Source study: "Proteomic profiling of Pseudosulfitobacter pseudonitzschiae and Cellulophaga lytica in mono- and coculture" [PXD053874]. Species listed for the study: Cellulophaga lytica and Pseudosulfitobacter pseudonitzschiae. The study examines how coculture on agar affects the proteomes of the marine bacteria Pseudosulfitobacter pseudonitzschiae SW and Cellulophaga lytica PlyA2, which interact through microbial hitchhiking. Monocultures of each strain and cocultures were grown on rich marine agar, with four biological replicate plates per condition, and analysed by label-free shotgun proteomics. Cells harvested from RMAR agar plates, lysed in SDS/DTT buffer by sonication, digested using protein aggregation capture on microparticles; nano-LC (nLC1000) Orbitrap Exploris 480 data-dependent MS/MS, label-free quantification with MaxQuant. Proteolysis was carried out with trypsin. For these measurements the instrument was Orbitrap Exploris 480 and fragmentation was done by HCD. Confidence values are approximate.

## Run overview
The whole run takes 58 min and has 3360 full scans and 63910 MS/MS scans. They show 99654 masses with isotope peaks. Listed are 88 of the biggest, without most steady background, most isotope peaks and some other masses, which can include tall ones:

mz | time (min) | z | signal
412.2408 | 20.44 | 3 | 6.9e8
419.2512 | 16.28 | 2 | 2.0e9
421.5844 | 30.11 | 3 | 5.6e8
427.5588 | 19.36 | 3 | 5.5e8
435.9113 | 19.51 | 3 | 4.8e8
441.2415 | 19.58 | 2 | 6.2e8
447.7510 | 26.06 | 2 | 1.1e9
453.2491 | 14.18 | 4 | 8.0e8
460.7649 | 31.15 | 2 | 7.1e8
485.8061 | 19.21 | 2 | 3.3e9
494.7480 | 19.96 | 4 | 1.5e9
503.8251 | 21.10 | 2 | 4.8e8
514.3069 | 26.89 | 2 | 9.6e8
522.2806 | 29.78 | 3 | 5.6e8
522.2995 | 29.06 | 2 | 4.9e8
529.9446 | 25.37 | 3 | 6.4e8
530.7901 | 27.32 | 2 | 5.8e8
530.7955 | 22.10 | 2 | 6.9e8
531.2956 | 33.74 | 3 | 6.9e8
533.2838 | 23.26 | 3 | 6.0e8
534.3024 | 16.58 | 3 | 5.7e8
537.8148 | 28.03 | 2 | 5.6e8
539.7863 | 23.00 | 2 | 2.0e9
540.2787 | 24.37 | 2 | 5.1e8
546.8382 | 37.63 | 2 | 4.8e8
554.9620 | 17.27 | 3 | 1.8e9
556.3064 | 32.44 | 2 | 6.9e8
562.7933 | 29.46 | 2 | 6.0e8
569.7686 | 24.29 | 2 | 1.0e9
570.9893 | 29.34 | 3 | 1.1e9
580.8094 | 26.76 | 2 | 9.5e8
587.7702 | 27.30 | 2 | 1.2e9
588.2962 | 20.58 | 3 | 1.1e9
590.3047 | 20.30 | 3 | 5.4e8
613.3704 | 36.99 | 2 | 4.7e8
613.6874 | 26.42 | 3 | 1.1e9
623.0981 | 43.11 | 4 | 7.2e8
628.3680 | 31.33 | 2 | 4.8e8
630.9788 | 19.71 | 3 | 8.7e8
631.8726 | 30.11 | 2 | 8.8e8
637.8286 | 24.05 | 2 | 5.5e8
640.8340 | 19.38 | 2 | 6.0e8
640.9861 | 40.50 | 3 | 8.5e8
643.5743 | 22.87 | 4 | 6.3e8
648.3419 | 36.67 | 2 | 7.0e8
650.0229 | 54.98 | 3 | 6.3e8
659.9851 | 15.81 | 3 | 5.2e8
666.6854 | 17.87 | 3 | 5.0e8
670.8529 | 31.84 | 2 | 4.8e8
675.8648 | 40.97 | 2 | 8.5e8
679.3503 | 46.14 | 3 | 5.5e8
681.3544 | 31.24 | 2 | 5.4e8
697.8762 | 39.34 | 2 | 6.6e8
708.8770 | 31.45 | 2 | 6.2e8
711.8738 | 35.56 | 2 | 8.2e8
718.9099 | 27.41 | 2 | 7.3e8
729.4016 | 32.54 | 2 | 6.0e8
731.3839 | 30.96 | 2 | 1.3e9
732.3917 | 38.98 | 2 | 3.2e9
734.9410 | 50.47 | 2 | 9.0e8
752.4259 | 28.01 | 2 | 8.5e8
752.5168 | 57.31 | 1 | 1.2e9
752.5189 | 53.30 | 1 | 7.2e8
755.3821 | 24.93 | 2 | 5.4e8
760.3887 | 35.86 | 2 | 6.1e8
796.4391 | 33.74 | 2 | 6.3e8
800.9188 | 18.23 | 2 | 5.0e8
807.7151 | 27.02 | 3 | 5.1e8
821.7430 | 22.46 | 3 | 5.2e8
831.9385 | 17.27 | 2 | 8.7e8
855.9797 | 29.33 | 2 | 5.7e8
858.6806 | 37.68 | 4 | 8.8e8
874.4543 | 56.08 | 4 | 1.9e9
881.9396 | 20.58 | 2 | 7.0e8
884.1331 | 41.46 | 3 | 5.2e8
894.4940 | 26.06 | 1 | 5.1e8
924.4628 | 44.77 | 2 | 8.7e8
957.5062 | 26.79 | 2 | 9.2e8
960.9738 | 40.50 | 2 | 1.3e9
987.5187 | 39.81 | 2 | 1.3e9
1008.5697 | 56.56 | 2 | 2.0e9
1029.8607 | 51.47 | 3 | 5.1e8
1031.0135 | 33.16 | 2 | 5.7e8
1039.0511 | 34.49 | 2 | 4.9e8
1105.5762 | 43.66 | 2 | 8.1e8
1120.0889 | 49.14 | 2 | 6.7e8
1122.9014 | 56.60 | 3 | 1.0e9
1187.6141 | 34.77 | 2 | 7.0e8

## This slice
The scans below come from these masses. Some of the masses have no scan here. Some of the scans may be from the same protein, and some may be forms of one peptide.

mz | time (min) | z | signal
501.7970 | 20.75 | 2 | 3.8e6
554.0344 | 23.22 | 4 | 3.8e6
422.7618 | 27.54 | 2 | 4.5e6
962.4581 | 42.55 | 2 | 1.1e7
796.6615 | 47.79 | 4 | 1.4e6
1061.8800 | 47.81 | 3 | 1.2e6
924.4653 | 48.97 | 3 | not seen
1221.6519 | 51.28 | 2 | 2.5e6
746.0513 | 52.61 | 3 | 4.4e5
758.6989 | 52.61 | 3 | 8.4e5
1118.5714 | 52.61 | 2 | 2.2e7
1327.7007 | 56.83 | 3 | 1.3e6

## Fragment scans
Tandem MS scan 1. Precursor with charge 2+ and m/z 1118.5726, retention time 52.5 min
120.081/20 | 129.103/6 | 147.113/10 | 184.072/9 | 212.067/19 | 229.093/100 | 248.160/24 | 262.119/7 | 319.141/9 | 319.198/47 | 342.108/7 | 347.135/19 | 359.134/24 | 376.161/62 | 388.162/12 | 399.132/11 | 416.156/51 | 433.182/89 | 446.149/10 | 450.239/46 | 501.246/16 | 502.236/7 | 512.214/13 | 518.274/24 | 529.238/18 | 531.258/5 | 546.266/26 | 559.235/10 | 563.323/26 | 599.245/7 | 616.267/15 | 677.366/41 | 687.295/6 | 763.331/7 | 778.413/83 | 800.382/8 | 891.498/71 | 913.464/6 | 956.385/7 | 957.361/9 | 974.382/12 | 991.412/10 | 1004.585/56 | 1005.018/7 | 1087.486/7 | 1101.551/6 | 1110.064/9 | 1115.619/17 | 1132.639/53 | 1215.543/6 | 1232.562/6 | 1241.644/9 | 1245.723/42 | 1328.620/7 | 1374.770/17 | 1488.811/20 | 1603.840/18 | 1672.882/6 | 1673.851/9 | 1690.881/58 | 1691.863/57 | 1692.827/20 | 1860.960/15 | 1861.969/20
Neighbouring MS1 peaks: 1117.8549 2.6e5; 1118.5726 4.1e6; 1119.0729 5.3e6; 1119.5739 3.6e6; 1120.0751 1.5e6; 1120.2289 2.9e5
Marked peaks: 120.081 (F immonium), 129.103 (y1-H2O), 147.113 (y1), 212.067 (b2-NH3), 229.093 (b2), 248.160 (y2), 262.119 (NF internal), 319.141 (NFG internal), 319.198 (y3), 359.134 (b3-NH3), 376.161 (b3), 416.156 (b4-NH3), 433.182 (b4), 446.149 (SDNE internal), 450.239 (y4), 518.274 (a5), 529.238 (b5-NH3), 546.266 (b5), 563.323 (y5), 616.267 (b6-NH3), 677.366 (y6), 778.413 (y7), 891.498 (y8), 974.382 (b9-NH3), 991.412 (b9), 1004.585 (y9), 1110.064 (parent-NH3++), 1115.619 (y10-NH3), 1132.639 (y10), 1232.562 (b11), 1245.723 (y11), 1328.620 (b12-NH3), 1374.770 (y12), 1488.811 (y13), 1603.840 (y14), 1673.851 (y15-NH3), 1690.881 (y15), 1860.960 (y17), 1861.969 (y17 isotope)
Possible identities:
1. NNFGISDNELQLLTNLMATK (prob. 99%)
Protein: beta-N-acetylhexosaminidase (Celly_0240, F0RH37)

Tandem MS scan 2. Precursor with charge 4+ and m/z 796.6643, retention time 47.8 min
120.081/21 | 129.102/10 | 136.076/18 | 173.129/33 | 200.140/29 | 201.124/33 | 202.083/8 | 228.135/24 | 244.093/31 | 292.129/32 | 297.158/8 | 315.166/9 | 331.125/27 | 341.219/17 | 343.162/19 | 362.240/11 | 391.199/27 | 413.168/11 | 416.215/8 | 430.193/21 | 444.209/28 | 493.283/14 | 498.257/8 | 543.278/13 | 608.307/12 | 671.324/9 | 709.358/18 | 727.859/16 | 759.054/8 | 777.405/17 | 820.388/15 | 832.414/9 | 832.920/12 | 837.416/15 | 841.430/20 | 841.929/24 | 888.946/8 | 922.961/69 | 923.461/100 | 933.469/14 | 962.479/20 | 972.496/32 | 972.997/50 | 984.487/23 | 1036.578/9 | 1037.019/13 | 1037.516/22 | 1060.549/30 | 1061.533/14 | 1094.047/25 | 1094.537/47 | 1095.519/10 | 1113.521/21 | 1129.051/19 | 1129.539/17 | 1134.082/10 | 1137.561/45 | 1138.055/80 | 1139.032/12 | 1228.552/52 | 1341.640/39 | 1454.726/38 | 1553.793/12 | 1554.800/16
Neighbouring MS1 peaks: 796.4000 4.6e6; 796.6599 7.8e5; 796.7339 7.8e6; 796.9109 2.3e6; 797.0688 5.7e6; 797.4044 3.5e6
Marked peaks: 120.081 (F immonium), 129.102 (y1-H2O), 136.076 (Y immonium), 200.140 (a2), 201.124 (y2-NH3), 228.135 (b2), 315.166 (y3-NH3), 341.219 (b3), 837.416 (y21+++), 888.946 (y15++), 962.479 (y16++), 1060.549 (y18++), 1134.082 (y19++)
Possible identities:
1. NIIVAYQDFPVFQEYAAEHFLEKVNAK (prob. 90%)
Protein: beta-N-acetylhexosaminidase (Celly_0240, F0RH37)
Probably mixed in: ISNEVYQVLLDEFQTDMSKK, 3+, precursor 796.40. Ions: 362.240 (y3), 444.209 (b4), 493.283 (y4), 543.278 (b5), 608.307 (y5), 709.358 (y6), 933.469 (b8), 984.487 (y8), 1113.521 (y9), 1228.552 (y10), 1341.640 (y11), 1454.726 (y12), 1553.793 (y13)

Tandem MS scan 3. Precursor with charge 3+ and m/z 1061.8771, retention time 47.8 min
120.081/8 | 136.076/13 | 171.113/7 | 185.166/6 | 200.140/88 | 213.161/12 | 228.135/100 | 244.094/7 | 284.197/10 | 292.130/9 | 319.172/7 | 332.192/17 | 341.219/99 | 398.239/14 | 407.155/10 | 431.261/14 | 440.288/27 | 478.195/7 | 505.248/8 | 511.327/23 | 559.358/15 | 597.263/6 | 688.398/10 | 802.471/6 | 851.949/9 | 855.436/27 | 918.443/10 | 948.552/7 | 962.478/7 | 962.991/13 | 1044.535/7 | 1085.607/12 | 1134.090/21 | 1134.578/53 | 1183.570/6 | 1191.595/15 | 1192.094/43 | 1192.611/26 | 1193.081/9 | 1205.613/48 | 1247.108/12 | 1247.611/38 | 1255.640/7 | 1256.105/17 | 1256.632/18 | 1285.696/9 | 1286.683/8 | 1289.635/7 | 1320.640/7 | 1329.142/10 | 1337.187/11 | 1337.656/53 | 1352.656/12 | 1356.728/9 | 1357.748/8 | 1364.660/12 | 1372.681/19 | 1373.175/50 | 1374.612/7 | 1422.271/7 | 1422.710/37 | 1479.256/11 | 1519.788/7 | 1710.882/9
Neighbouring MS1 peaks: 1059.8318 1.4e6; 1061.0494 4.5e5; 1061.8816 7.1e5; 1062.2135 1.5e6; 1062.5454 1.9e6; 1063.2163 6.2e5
Same neutral mass as scan 2, in a different charge state and at about the same time. Recurring here: that scan's b2, b3, y16++ and y19++.
Marked peaks: 120.081 (F immonium), 136.076 (Y immonium), 171.113 (VA internal), 185.166 (IV-CO internal), 200.140 (a2), 213.161 (IV internal), 228.135 (b2), 244.094 (QD internal), 284.197 (IVA internal), 292.130 (YQ internal), 332.192 (y3), 341.219 (b3), 407.155 (YQD internal), 431.261 (y4), 440.288 (b4), 478.195 (AYQD internal), 511.327 (b5), 559.358 (y5), 688.398 (y6), 948.552 (y8), 962.478 (y16++), 1085.607 (y9), 1134.090 (y19++), 1183.570 (b20-NH3++), 1191.595 (y20++), 1192.094 (b20++), 1247.108 (y21-NH3++), 1255.640 (y21++), 1285.696 (y11), 1356.728 (y12), 1372.681 (y23++), 1373.175 (y23++ isotope), 1519.788 (y13)
Possible identities:
1. NIIVAYQDFPVFQEYAAEHFLEKVNAK (prob. 99%)
Protein: beta-N-acetylhexosaminidase (Celly_0240, F0RH37)

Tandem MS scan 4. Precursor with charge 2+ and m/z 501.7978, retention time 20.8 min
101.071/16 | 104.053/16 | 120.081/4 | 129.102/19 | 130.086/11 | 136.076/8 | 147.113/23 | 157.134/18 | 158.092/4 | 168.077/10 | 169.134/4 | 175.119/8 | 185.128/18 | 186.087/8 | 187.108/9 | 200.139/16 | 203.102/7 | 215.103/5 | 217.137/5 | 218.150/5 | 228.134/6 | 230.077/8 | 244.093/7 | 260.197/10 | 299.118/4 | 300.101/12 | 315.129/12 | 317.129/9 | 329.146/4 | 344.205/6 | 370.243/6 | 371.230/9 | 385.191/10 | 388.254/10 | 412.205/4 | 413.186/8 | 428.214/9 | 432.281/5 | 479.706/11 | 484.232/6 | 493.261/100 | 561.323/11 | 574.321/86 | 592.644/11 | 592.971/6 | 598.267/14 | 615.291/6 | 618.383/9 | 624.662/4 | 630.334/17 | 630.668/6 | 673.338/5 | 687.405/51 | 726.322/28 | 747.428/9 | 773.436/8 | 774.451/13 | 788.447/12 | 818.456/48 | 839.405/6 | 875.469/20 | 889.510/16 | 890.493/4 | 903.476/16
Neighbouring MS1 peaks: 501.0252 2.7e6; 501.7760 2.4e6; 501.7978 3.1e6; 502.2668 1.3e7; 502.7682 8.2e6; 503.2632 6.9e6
Marked peaks: 129.102 (y1-H2O), 130.086 (y1-NH3), 147.113 (y1), 157.134 (a2), 185.128 (b2), 618.383 (y6), 747.428 (y7), 818.456 (y8), 889.510 (y9)
Possible identities:
1. LAAESLTAVK (prob. 85%)
Protein: beta-N-acetylhexosaminidase (Celly_0240, F0RH37)
Probably mixed in: VDNIETLAK, 2+, precursor 501.78. Ions: 215.103 (b2), 218.150 (y2), 329.146 (b3), 432.281 (y4), 561.323 (y5), 788.447 (y7), 903.476 (y8)

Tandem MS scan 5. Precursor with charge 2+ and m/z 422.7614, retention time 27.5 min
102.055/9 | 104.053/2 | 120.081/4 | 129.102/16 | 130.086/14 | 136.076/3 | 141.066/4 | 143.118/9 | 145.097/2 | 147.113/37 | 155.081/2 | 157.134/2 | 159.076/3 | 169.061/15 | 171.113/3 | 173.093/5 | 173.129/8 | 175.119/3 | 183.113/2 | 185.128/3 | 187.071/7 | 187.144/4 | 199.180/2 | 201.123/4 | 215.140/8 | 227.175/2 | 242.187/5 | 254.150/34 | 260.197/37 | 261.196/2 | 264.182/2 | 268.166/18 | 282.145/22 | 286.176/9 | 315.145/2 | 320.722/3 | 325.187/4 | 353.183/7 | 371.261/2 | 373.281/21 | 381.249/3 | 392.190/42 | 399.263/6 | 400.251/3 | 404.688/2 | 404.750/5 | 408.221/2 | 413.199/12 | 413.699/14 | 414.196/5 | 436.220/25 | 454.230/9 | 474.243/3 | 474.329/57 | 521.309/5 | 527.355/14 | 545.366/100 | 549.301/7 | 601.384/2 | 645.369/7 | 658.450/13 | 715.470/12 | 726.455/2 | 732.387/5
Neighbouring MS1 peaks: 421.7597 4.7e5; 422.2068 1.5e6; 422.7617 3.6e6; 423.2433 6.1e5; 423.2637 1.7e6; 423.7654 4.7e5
Marked peaks: 102.055 (a1), 129.102 (y1-H2O), 130.086 (y1-NH3), 143.118 (GI-CO internal), 145.097 (AT-CO internal), 147.113 (y1), 155.081 (AT-H2O internal), 157.134 (IA-CO internal), 159.076 (a2), 169.061 (b2-H2O), 171.113 (GI internal), 173.093 (AT internal), 185.128 (IA internal), 187.071 (b2), 187.144 (TI-CO internal), 199.180 (IL-CO internal), 215.140 (TI internal), 227.175 (IL internal), 242.187 (y2-H2O), 260.197 (y2), 264.182 (y5-H2O++), 268.166 (IAT-H2O internal), 282.145 (b3-H2O), 286.176 (IAT internal), 320.722 (y6-H2O++), 353.183 (b4-H2O), 373.281 (y3), 399.263 (IATI internal), 454.230 (b5-H2O), 474.329 (y4), 527.355 (y5-H2O), 545.366 (y5), 658.450 (y6), 715.470 (y7)
Possible identities:
1. EGIATILK (prob. 99%)
Protein: beta-N-acetylhexosaminidase (Celly_0240, F0RH37)

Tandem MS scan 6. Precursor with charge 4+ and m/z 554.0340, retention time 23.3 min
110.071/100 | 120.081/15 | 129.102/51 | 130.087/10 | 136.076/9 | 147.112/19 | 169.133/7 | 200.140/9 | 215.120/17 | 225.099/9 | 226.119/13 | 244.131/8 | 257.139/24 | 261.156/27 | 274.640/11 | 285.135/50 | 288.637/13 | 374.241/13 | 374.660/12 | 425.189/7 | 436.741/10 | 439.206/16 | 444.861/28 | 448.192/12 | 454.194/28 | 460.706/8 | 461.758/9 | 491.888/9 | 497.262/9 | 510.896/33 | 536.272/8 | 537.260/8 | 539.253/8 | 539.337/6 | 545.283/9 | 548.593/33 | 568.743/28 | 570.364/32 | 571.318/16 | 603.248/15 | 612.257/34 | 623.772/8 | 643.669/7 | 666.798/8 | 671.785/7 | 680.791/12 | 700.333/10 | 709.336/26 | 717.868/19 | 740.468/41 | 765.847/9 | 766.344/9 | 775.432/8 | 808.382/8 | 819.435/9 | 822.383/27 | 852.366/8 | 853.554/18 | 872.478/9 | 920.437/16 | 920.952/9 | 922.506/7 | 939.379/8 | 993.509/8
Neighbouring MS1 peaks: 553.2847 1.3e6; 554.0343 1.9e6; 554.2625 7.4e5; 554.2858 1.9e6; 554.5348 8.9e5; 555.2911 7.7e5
Marked peaks: 110.071 (H immonium), 120.081 (F immonium), 129.102 (y1-H2O), 130.087 (y1-NH3), 147.112 (y1), 225.099 (SH internal), 244.131 (y2-NH3), 257.139 (a2), 261.156 (y2), 285.135 (b2), 288.637 (b5++), 374.241 (y3), 374.660 (b7++), 425.189 (b8++), 439.206 (b4), 454.194 (b13+++), 460.706 (b9++), 491.888 (b14+++), 510.896 (b15+++), 548.593 (b16+++), 568.743 (b11++), 570.364 (y5), 603.248 (b12-H2O++), 612.257 (b12++), 643.669 (y19+++), 671.785 (b13-H2O++), 680.791 (b13++), 740.468 (y7), 765.847 (b15++), 766.344 (b15++ isotope), 819.435 (y16++), 822.383 (b16++), 853.554 (y8), 920.437 (b18++)
Possible identities:
1. HFPGHGDTATDSHIGLPVINK (prob. 99%)
Protein: beta-N-acetylhexosaminidase (Celly_0240, F0RH37)

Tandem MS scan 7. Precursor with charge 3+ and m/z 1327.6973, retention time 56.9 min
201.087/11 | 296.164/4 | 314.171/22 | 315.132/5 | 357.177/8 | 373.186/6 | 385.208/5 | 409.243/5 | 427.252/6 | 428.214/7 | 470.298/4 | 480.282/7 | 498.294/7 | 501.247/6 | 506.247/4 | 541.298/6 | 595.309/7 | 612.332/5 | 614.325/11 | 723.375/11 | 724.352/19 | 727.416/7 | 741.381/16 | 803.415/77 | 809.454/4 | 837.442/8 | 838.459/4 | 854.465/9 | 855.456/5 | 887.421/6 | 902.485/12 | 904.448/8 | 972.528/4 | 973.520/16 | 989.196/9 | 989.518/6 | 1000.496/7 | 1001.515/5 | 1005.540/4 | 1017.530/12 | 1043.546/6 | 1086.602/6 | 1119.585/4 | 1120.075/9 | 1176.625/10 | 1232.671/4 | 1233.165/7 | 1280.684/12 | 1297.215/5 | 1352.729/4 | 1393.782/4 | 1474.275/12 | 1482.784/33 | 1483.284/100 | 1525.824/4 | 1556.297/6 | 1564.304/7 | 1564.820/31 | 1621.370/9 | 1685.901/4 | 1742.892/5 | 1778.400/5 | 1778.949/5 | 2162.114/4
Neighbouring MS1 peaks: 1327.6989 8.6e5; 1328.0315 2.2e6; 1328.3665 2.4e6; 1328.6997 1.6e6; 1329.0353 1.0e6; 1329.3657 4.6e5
Marked peaks: 201.087 (b2), 296.164 (b3-H2O), 314.171 (b3), 315.132 (ANE internal), 357.177 (NEL internal), 373.186 (PFQ internal), 409.243 (b4-H2O), 427.252 (b4), 428.214 (LANE internal), 470.298 (a5), 480.282 (b5-H2O), 498.294 (b5), 501.247 (PFQQ internal), 506.247 (y4), 595.309 (b6-NH3), 612.332 (b6), 723.375 (b7-H2O), 724.352 (b7-NH3), 727.416 (PFQQLI internal), 741.381 (b7), 803.415 (y7), 837.442 (b8-NH3), 854.465 (b8), 902.485 (y8), 973.520 (y9), 1000.496 (b9-NH3), 1005.540 (y19++), 1017.530 (b9), 1086.602 (y10), 1119.585 (y21++), 1232.671 (y23++), 1233.165 (y23++ isotope), 1280.684 (y12), 1393.782 (y13), 1474.275 (y27-NH3++), 1482.784 (y27++), 1483.284 (y27++ isotope), 1564.304 (y28++)
Possible identities:
1. EALLANELYPFQQLINNGIESVMIGHLAVPSLTEEK (prob. 99%)
Protein: beta-N-acetylhexosaminidase (Celly_0240, F0RH37)

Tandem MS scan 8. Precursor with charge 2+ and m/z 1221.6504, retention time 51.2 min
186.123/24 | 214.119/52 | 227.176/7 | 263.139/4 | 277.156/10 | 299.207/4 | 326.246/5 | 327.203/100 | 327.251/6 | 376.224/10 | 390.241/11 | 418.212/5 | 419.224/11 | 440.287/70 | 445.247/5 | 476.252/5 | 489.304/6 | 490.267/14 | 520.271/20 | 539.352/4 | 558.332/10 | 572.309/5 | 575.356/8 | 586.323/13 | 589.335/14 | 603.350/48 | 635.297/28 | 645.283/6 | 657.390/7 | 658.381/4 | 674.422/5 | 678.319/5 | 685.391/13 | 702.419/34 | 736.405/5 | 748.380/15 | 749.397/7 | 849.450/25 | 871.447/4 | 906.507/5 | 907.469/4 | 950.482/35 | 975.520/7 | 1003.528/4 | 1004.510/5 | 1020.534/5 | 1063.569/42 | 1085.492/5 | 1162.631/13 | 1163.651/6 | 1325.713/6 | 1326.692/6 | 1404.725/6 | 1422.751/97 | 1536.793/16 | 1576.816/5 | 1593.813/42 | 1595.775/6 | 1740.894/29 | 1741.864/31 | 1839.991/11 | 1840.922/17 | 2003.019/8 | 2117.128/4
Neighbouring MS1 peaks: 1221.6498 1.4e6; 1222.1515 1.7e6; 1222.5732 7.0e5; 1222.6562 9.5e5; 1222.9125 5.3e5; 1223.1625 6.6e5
Marked peaks: 186.123 (a2), 214.119 (b2), 227.176 (IL internal), 263.139 (YV internal), 277.156 (LY internal), 299.207 (a3), 326.246 (VIL internal), 327.203 (b3), 376.224 (LYV internal), 390.241 (ILY internal), 418.212 (VFGN internal), 419.224 (y4), 440.287 (b4), 489.304 (VILY internal), 520.271 (y5), 575.356 (a5), 586.323 (b5-NH3), 603.350 (b5), 635.297 (y6), 674.422 (a6), 685.391 (b6-NH3), 702.419 (b6), 748.380 (y7), 906.507 (b8), 950.482 (y9), 1003.528 (b9-NH3), 1063.569 (y10), 1162.631 (y11), 1325.713 (y12), 1404.725 (y13-H2O), 1422.751 (y13), 1536.793 (y14), 1593.813 (y15), 1740.894 (y16), 2003.019 (y18)
Possible identities:
1. NVILYVFGNPYVLTTIDTSNAK (prob. 99%)
Protein: beta-N-acetylhexosaminidase (Celly_0240, F0RH37)

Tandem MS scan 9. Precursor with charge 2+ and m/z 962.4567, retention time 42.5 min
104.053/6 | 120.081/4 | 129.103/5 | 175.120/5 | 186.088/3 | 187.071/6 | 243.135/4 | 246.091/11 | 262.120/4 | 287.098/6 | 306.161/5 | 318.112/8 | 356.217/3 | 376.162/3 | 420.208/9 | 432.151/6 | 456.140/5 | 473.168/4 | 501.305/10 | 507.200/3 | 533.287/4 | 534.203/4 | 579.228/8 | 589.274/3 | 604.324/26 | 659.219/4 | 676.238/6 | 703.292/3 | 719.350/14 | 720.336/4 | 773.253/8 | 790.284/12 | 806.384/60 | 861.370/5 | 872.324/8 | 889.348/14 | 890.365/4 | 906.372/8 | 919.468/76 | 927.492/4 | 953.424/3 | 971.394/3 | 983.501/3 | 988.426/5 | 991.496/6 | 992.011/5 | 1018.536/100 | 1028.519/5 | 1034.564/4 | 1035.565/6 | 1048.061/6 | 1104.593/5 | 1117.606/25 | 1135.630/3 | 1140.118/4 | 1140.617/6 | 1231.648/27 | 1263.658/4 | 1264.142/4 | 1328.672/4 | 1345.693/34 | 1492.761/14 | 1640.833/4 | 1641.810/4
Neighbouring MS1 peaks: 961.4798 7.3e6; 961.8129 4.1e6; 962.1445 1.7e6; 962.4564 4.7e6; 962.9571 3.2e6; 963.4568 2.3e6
Marked peaks: 104.053 (M immonium), 120.081 (F immonium), 175.120 (y1), 187.071 (b2), 246.091 (MN internal), 262.120 (NF internal), 306.161 (y2), 318.112 (b3), 376.162 (NFN internal), 420.208 (y3), 432.151 (b4), 507.200 (MNFN internal), 533.287 (y4), 579.228 (b5), 604.324 (y5), 676.238 (b6-NH3), 719.350 (y6), 790.284 (b7-NH3), 806.384 (y7), 889.348 (b8-NH3), 906.372 (b8), 919.468 (y8), 988.426 (b9-NH3), 1018.536 (y9), 1117.606 (y10), 1231.648 (y11), 1328.672 (y12-NH3), 1345.693 (y12), 1492.761 (y13)
Possible identities:
1. GEMNFNNVVISDALNMR (prob. 99%)
Protein: beta-N-acetylhexosaminidase (Celly_0240, F0RH37)

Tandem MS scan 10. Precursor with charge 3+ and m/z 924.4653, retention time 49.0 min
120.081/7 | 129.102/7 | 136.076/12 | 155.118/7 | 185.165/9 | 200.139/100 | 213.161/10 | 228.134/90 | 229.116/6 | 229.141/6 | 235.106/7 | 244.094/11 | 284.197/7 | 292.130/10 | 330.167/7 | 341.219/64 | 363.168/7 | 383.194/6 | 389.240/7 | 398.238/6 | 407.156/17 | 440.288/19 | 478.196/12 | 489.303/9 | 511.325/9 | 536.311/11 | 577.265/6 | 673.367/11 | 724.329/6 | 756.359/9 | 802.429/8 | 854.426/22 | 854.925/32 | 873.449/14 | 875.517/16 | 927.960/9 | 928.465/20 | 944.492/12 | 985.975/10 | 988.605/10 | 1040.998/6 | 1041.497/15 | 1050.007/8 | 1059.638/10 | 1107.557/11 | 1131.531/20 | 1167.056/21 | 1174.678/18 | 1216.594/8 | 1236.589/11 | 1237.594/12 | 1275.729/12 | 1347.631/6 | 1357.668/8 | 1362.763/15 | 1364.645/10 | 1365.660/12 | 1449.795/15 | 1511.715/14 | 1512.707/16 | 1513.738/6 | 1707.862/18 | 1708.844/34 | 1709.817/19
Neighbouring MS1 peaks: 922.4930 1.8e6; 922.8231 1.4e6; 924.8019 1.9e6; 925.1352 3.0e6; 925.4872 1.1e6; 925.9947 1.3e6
Compared with scan 3, this peptide measures about 412.24 Da lighter. Recurring here: scan 3's b2, b3, b4 and b5. Moved by the same mass: that scan's y8 to 536.311 (y4 here), y9 to 673.367 (y5 here), y11 to 873.449 (y7 here), y12 to 944.492 (y8 here), y13 to 1107.557 (y9 here).
Marked peaks: 120.081 (F immonium), 129.102 (y1-H2O), 136.076 (Y immonium), 185.165 (IV-CO internal), 200.139 (a2), 213.161 (IV internal), 228.134 (b2), 244.094 (QD internal), 284.197 (IVA internal), 292.130 (YQ internal), 341.219 (b3), 363.168 (AYQ internal), 389.240 (y3), 407.156 (YQD internal), 440.288 (b4), 478.196 (AYQD internal), 511.325 (b5), 536.311 (y4), 673.367 (y5), 756.359 (y12++), 854.426 (y14++), 854.925 (y14++ isotope), 873.449 (y7), 927.960 (y15++), 944.492 (y8), 1040.998 (y17-NH3++), 1107.557 (y9), 1236.589 (y10), 1237.594 (y10 isotope), 1347.631 (y11-NH3), 1364.645 (y11), 1511.715 (y12), 1512.707 (y12 isotope), 1707.862 (y14)
Possible identities:
1. NIIVAYQDFPVFQEYAAEHFLEK (prob. 99%)
Protein: beta-N-acetylhexosaminidase (Celly_0240, F0RH37)

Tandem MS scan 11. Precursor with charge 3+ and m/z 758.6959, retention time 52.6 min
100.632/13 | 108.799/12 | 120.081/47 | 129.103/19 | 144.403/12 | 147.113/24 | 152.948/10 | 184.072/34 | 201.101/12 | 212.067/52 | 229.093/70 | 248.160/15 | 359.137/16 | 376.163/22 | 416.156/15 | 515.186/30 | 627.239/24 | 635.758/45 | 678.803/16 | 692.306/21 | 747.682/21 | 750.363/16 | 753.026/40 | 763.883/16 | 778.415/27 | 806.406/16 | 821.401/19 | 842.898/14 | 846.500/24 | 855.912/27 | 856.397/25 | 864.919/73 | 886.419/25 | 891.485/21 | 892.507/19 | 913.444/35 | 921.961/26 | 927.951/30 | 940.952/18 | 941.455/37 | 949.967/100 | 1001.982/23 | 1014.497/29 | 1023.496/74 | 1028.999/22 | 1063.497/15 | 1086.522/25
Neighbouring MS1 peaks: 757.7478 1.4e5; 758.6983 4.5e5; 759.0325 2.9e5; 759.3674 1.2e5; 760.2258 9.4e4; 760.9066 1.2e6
Marked peaks: 120.081 (F immonium), 129.103 (y1-H2O), 147.113 (y1), 201.101 (a2), 212.067 (b2-NH3), 229.093 (b2), 248.160 (y2), 359.137 (b3-NH3), 376.163 (b3), 416.156 (b4-NH3), 753.026 (parent-NH3+++), 763.883 (y13++), 778.415 (y7), 821.401 (y14++), 855.912 (y15-H2O++), 856.397 (y15-NH3++), 864.919 (y15++), 891.485 (y8), 940.952 (y17-H2O++), 941.455 (y17-NH3++), 949.967 (y17++), 1014.497 (y18-H2O++), 1023.496 (y18++)
Possible identities:
1. NNFGISDNELQLLTNLMATK, carrying a calcium ion in place of two protons (+37.947 Da) at an undetermined site (prob. 40%)
Protein: beta-N-acetylhexosaminidase (Celly_0240, F0RH37), if the peptide is right

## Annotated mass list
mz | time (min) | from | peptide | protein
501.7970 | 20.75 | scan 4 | LAAESLTAVK | beta-N-acetylhexosaminidase (F0RH37)
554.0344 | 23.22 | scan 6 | HFPGHGDTATDSHIGLPVINK | beta-N-acetylhexosaminidase (F0RH37)
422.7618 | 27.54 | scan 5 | EGIATILK | beta-N-acetylhexosaminidase (F0RH37)
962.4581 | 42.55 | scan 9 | GEMNFNNVVISDALNMR | beta-N-acetylhexosaminidase (F0RH37)
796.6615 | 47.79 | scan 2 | NIIVAYQDFPVFQEYAAEHFLEKVNAK | beta-N-acetylhexosaminidase (F0RH37)
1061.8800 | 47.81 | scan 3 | NIIVAYQDFPVFQEYAAEHFLEKVNAK | beta-N-acetylhexosaminidase (F0RH37)
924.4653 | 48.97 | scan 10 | NIIVAYQDFPVFQEYAAEHFLEK | beta-N-acetylhexosaminidase (F0RH37)
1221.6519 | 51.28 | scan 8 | NVILYVFGNPYVLTTIDTSNAK | beta-N-acetylhexosaminidase (F0RH37)
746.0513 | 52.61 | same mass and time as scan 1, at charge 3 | NNFGISDNELQLLTNLMATK | beta-N-acetylhexosaminidase (F0RH37)
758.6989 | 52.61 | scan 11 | NNFGISDNELQLLTNLMATK with a calcium ion in place of two protons (+37.947 Da) (unlocalised) (only a guess) | beta-N-acetylhexosaminidase (F0RH37), if the peptide is right
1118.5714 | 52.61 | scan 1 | NNFGISDNELQLLTNLMATK | beta-N-acetylhexosaminidase (F0RH37)
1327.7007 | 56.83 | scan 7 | EALLANELYPFQQLINNGIESVMIGHLAVPSLTEEK | beta-N-acetylhexosaminidase (F0RH37)

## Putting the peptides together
- Scans 1, 2, 3, 4, 5, 6, 7, 8, 9 and 10: 9 peptides of beta-N-acetylhexosaminidase (Celly_0240, F0RH37). These scans cover residues 244-264, 267-302, 319-335, 367-374, 416-425 and 498-566 of its 574 residues. Scan 11 may belong here too.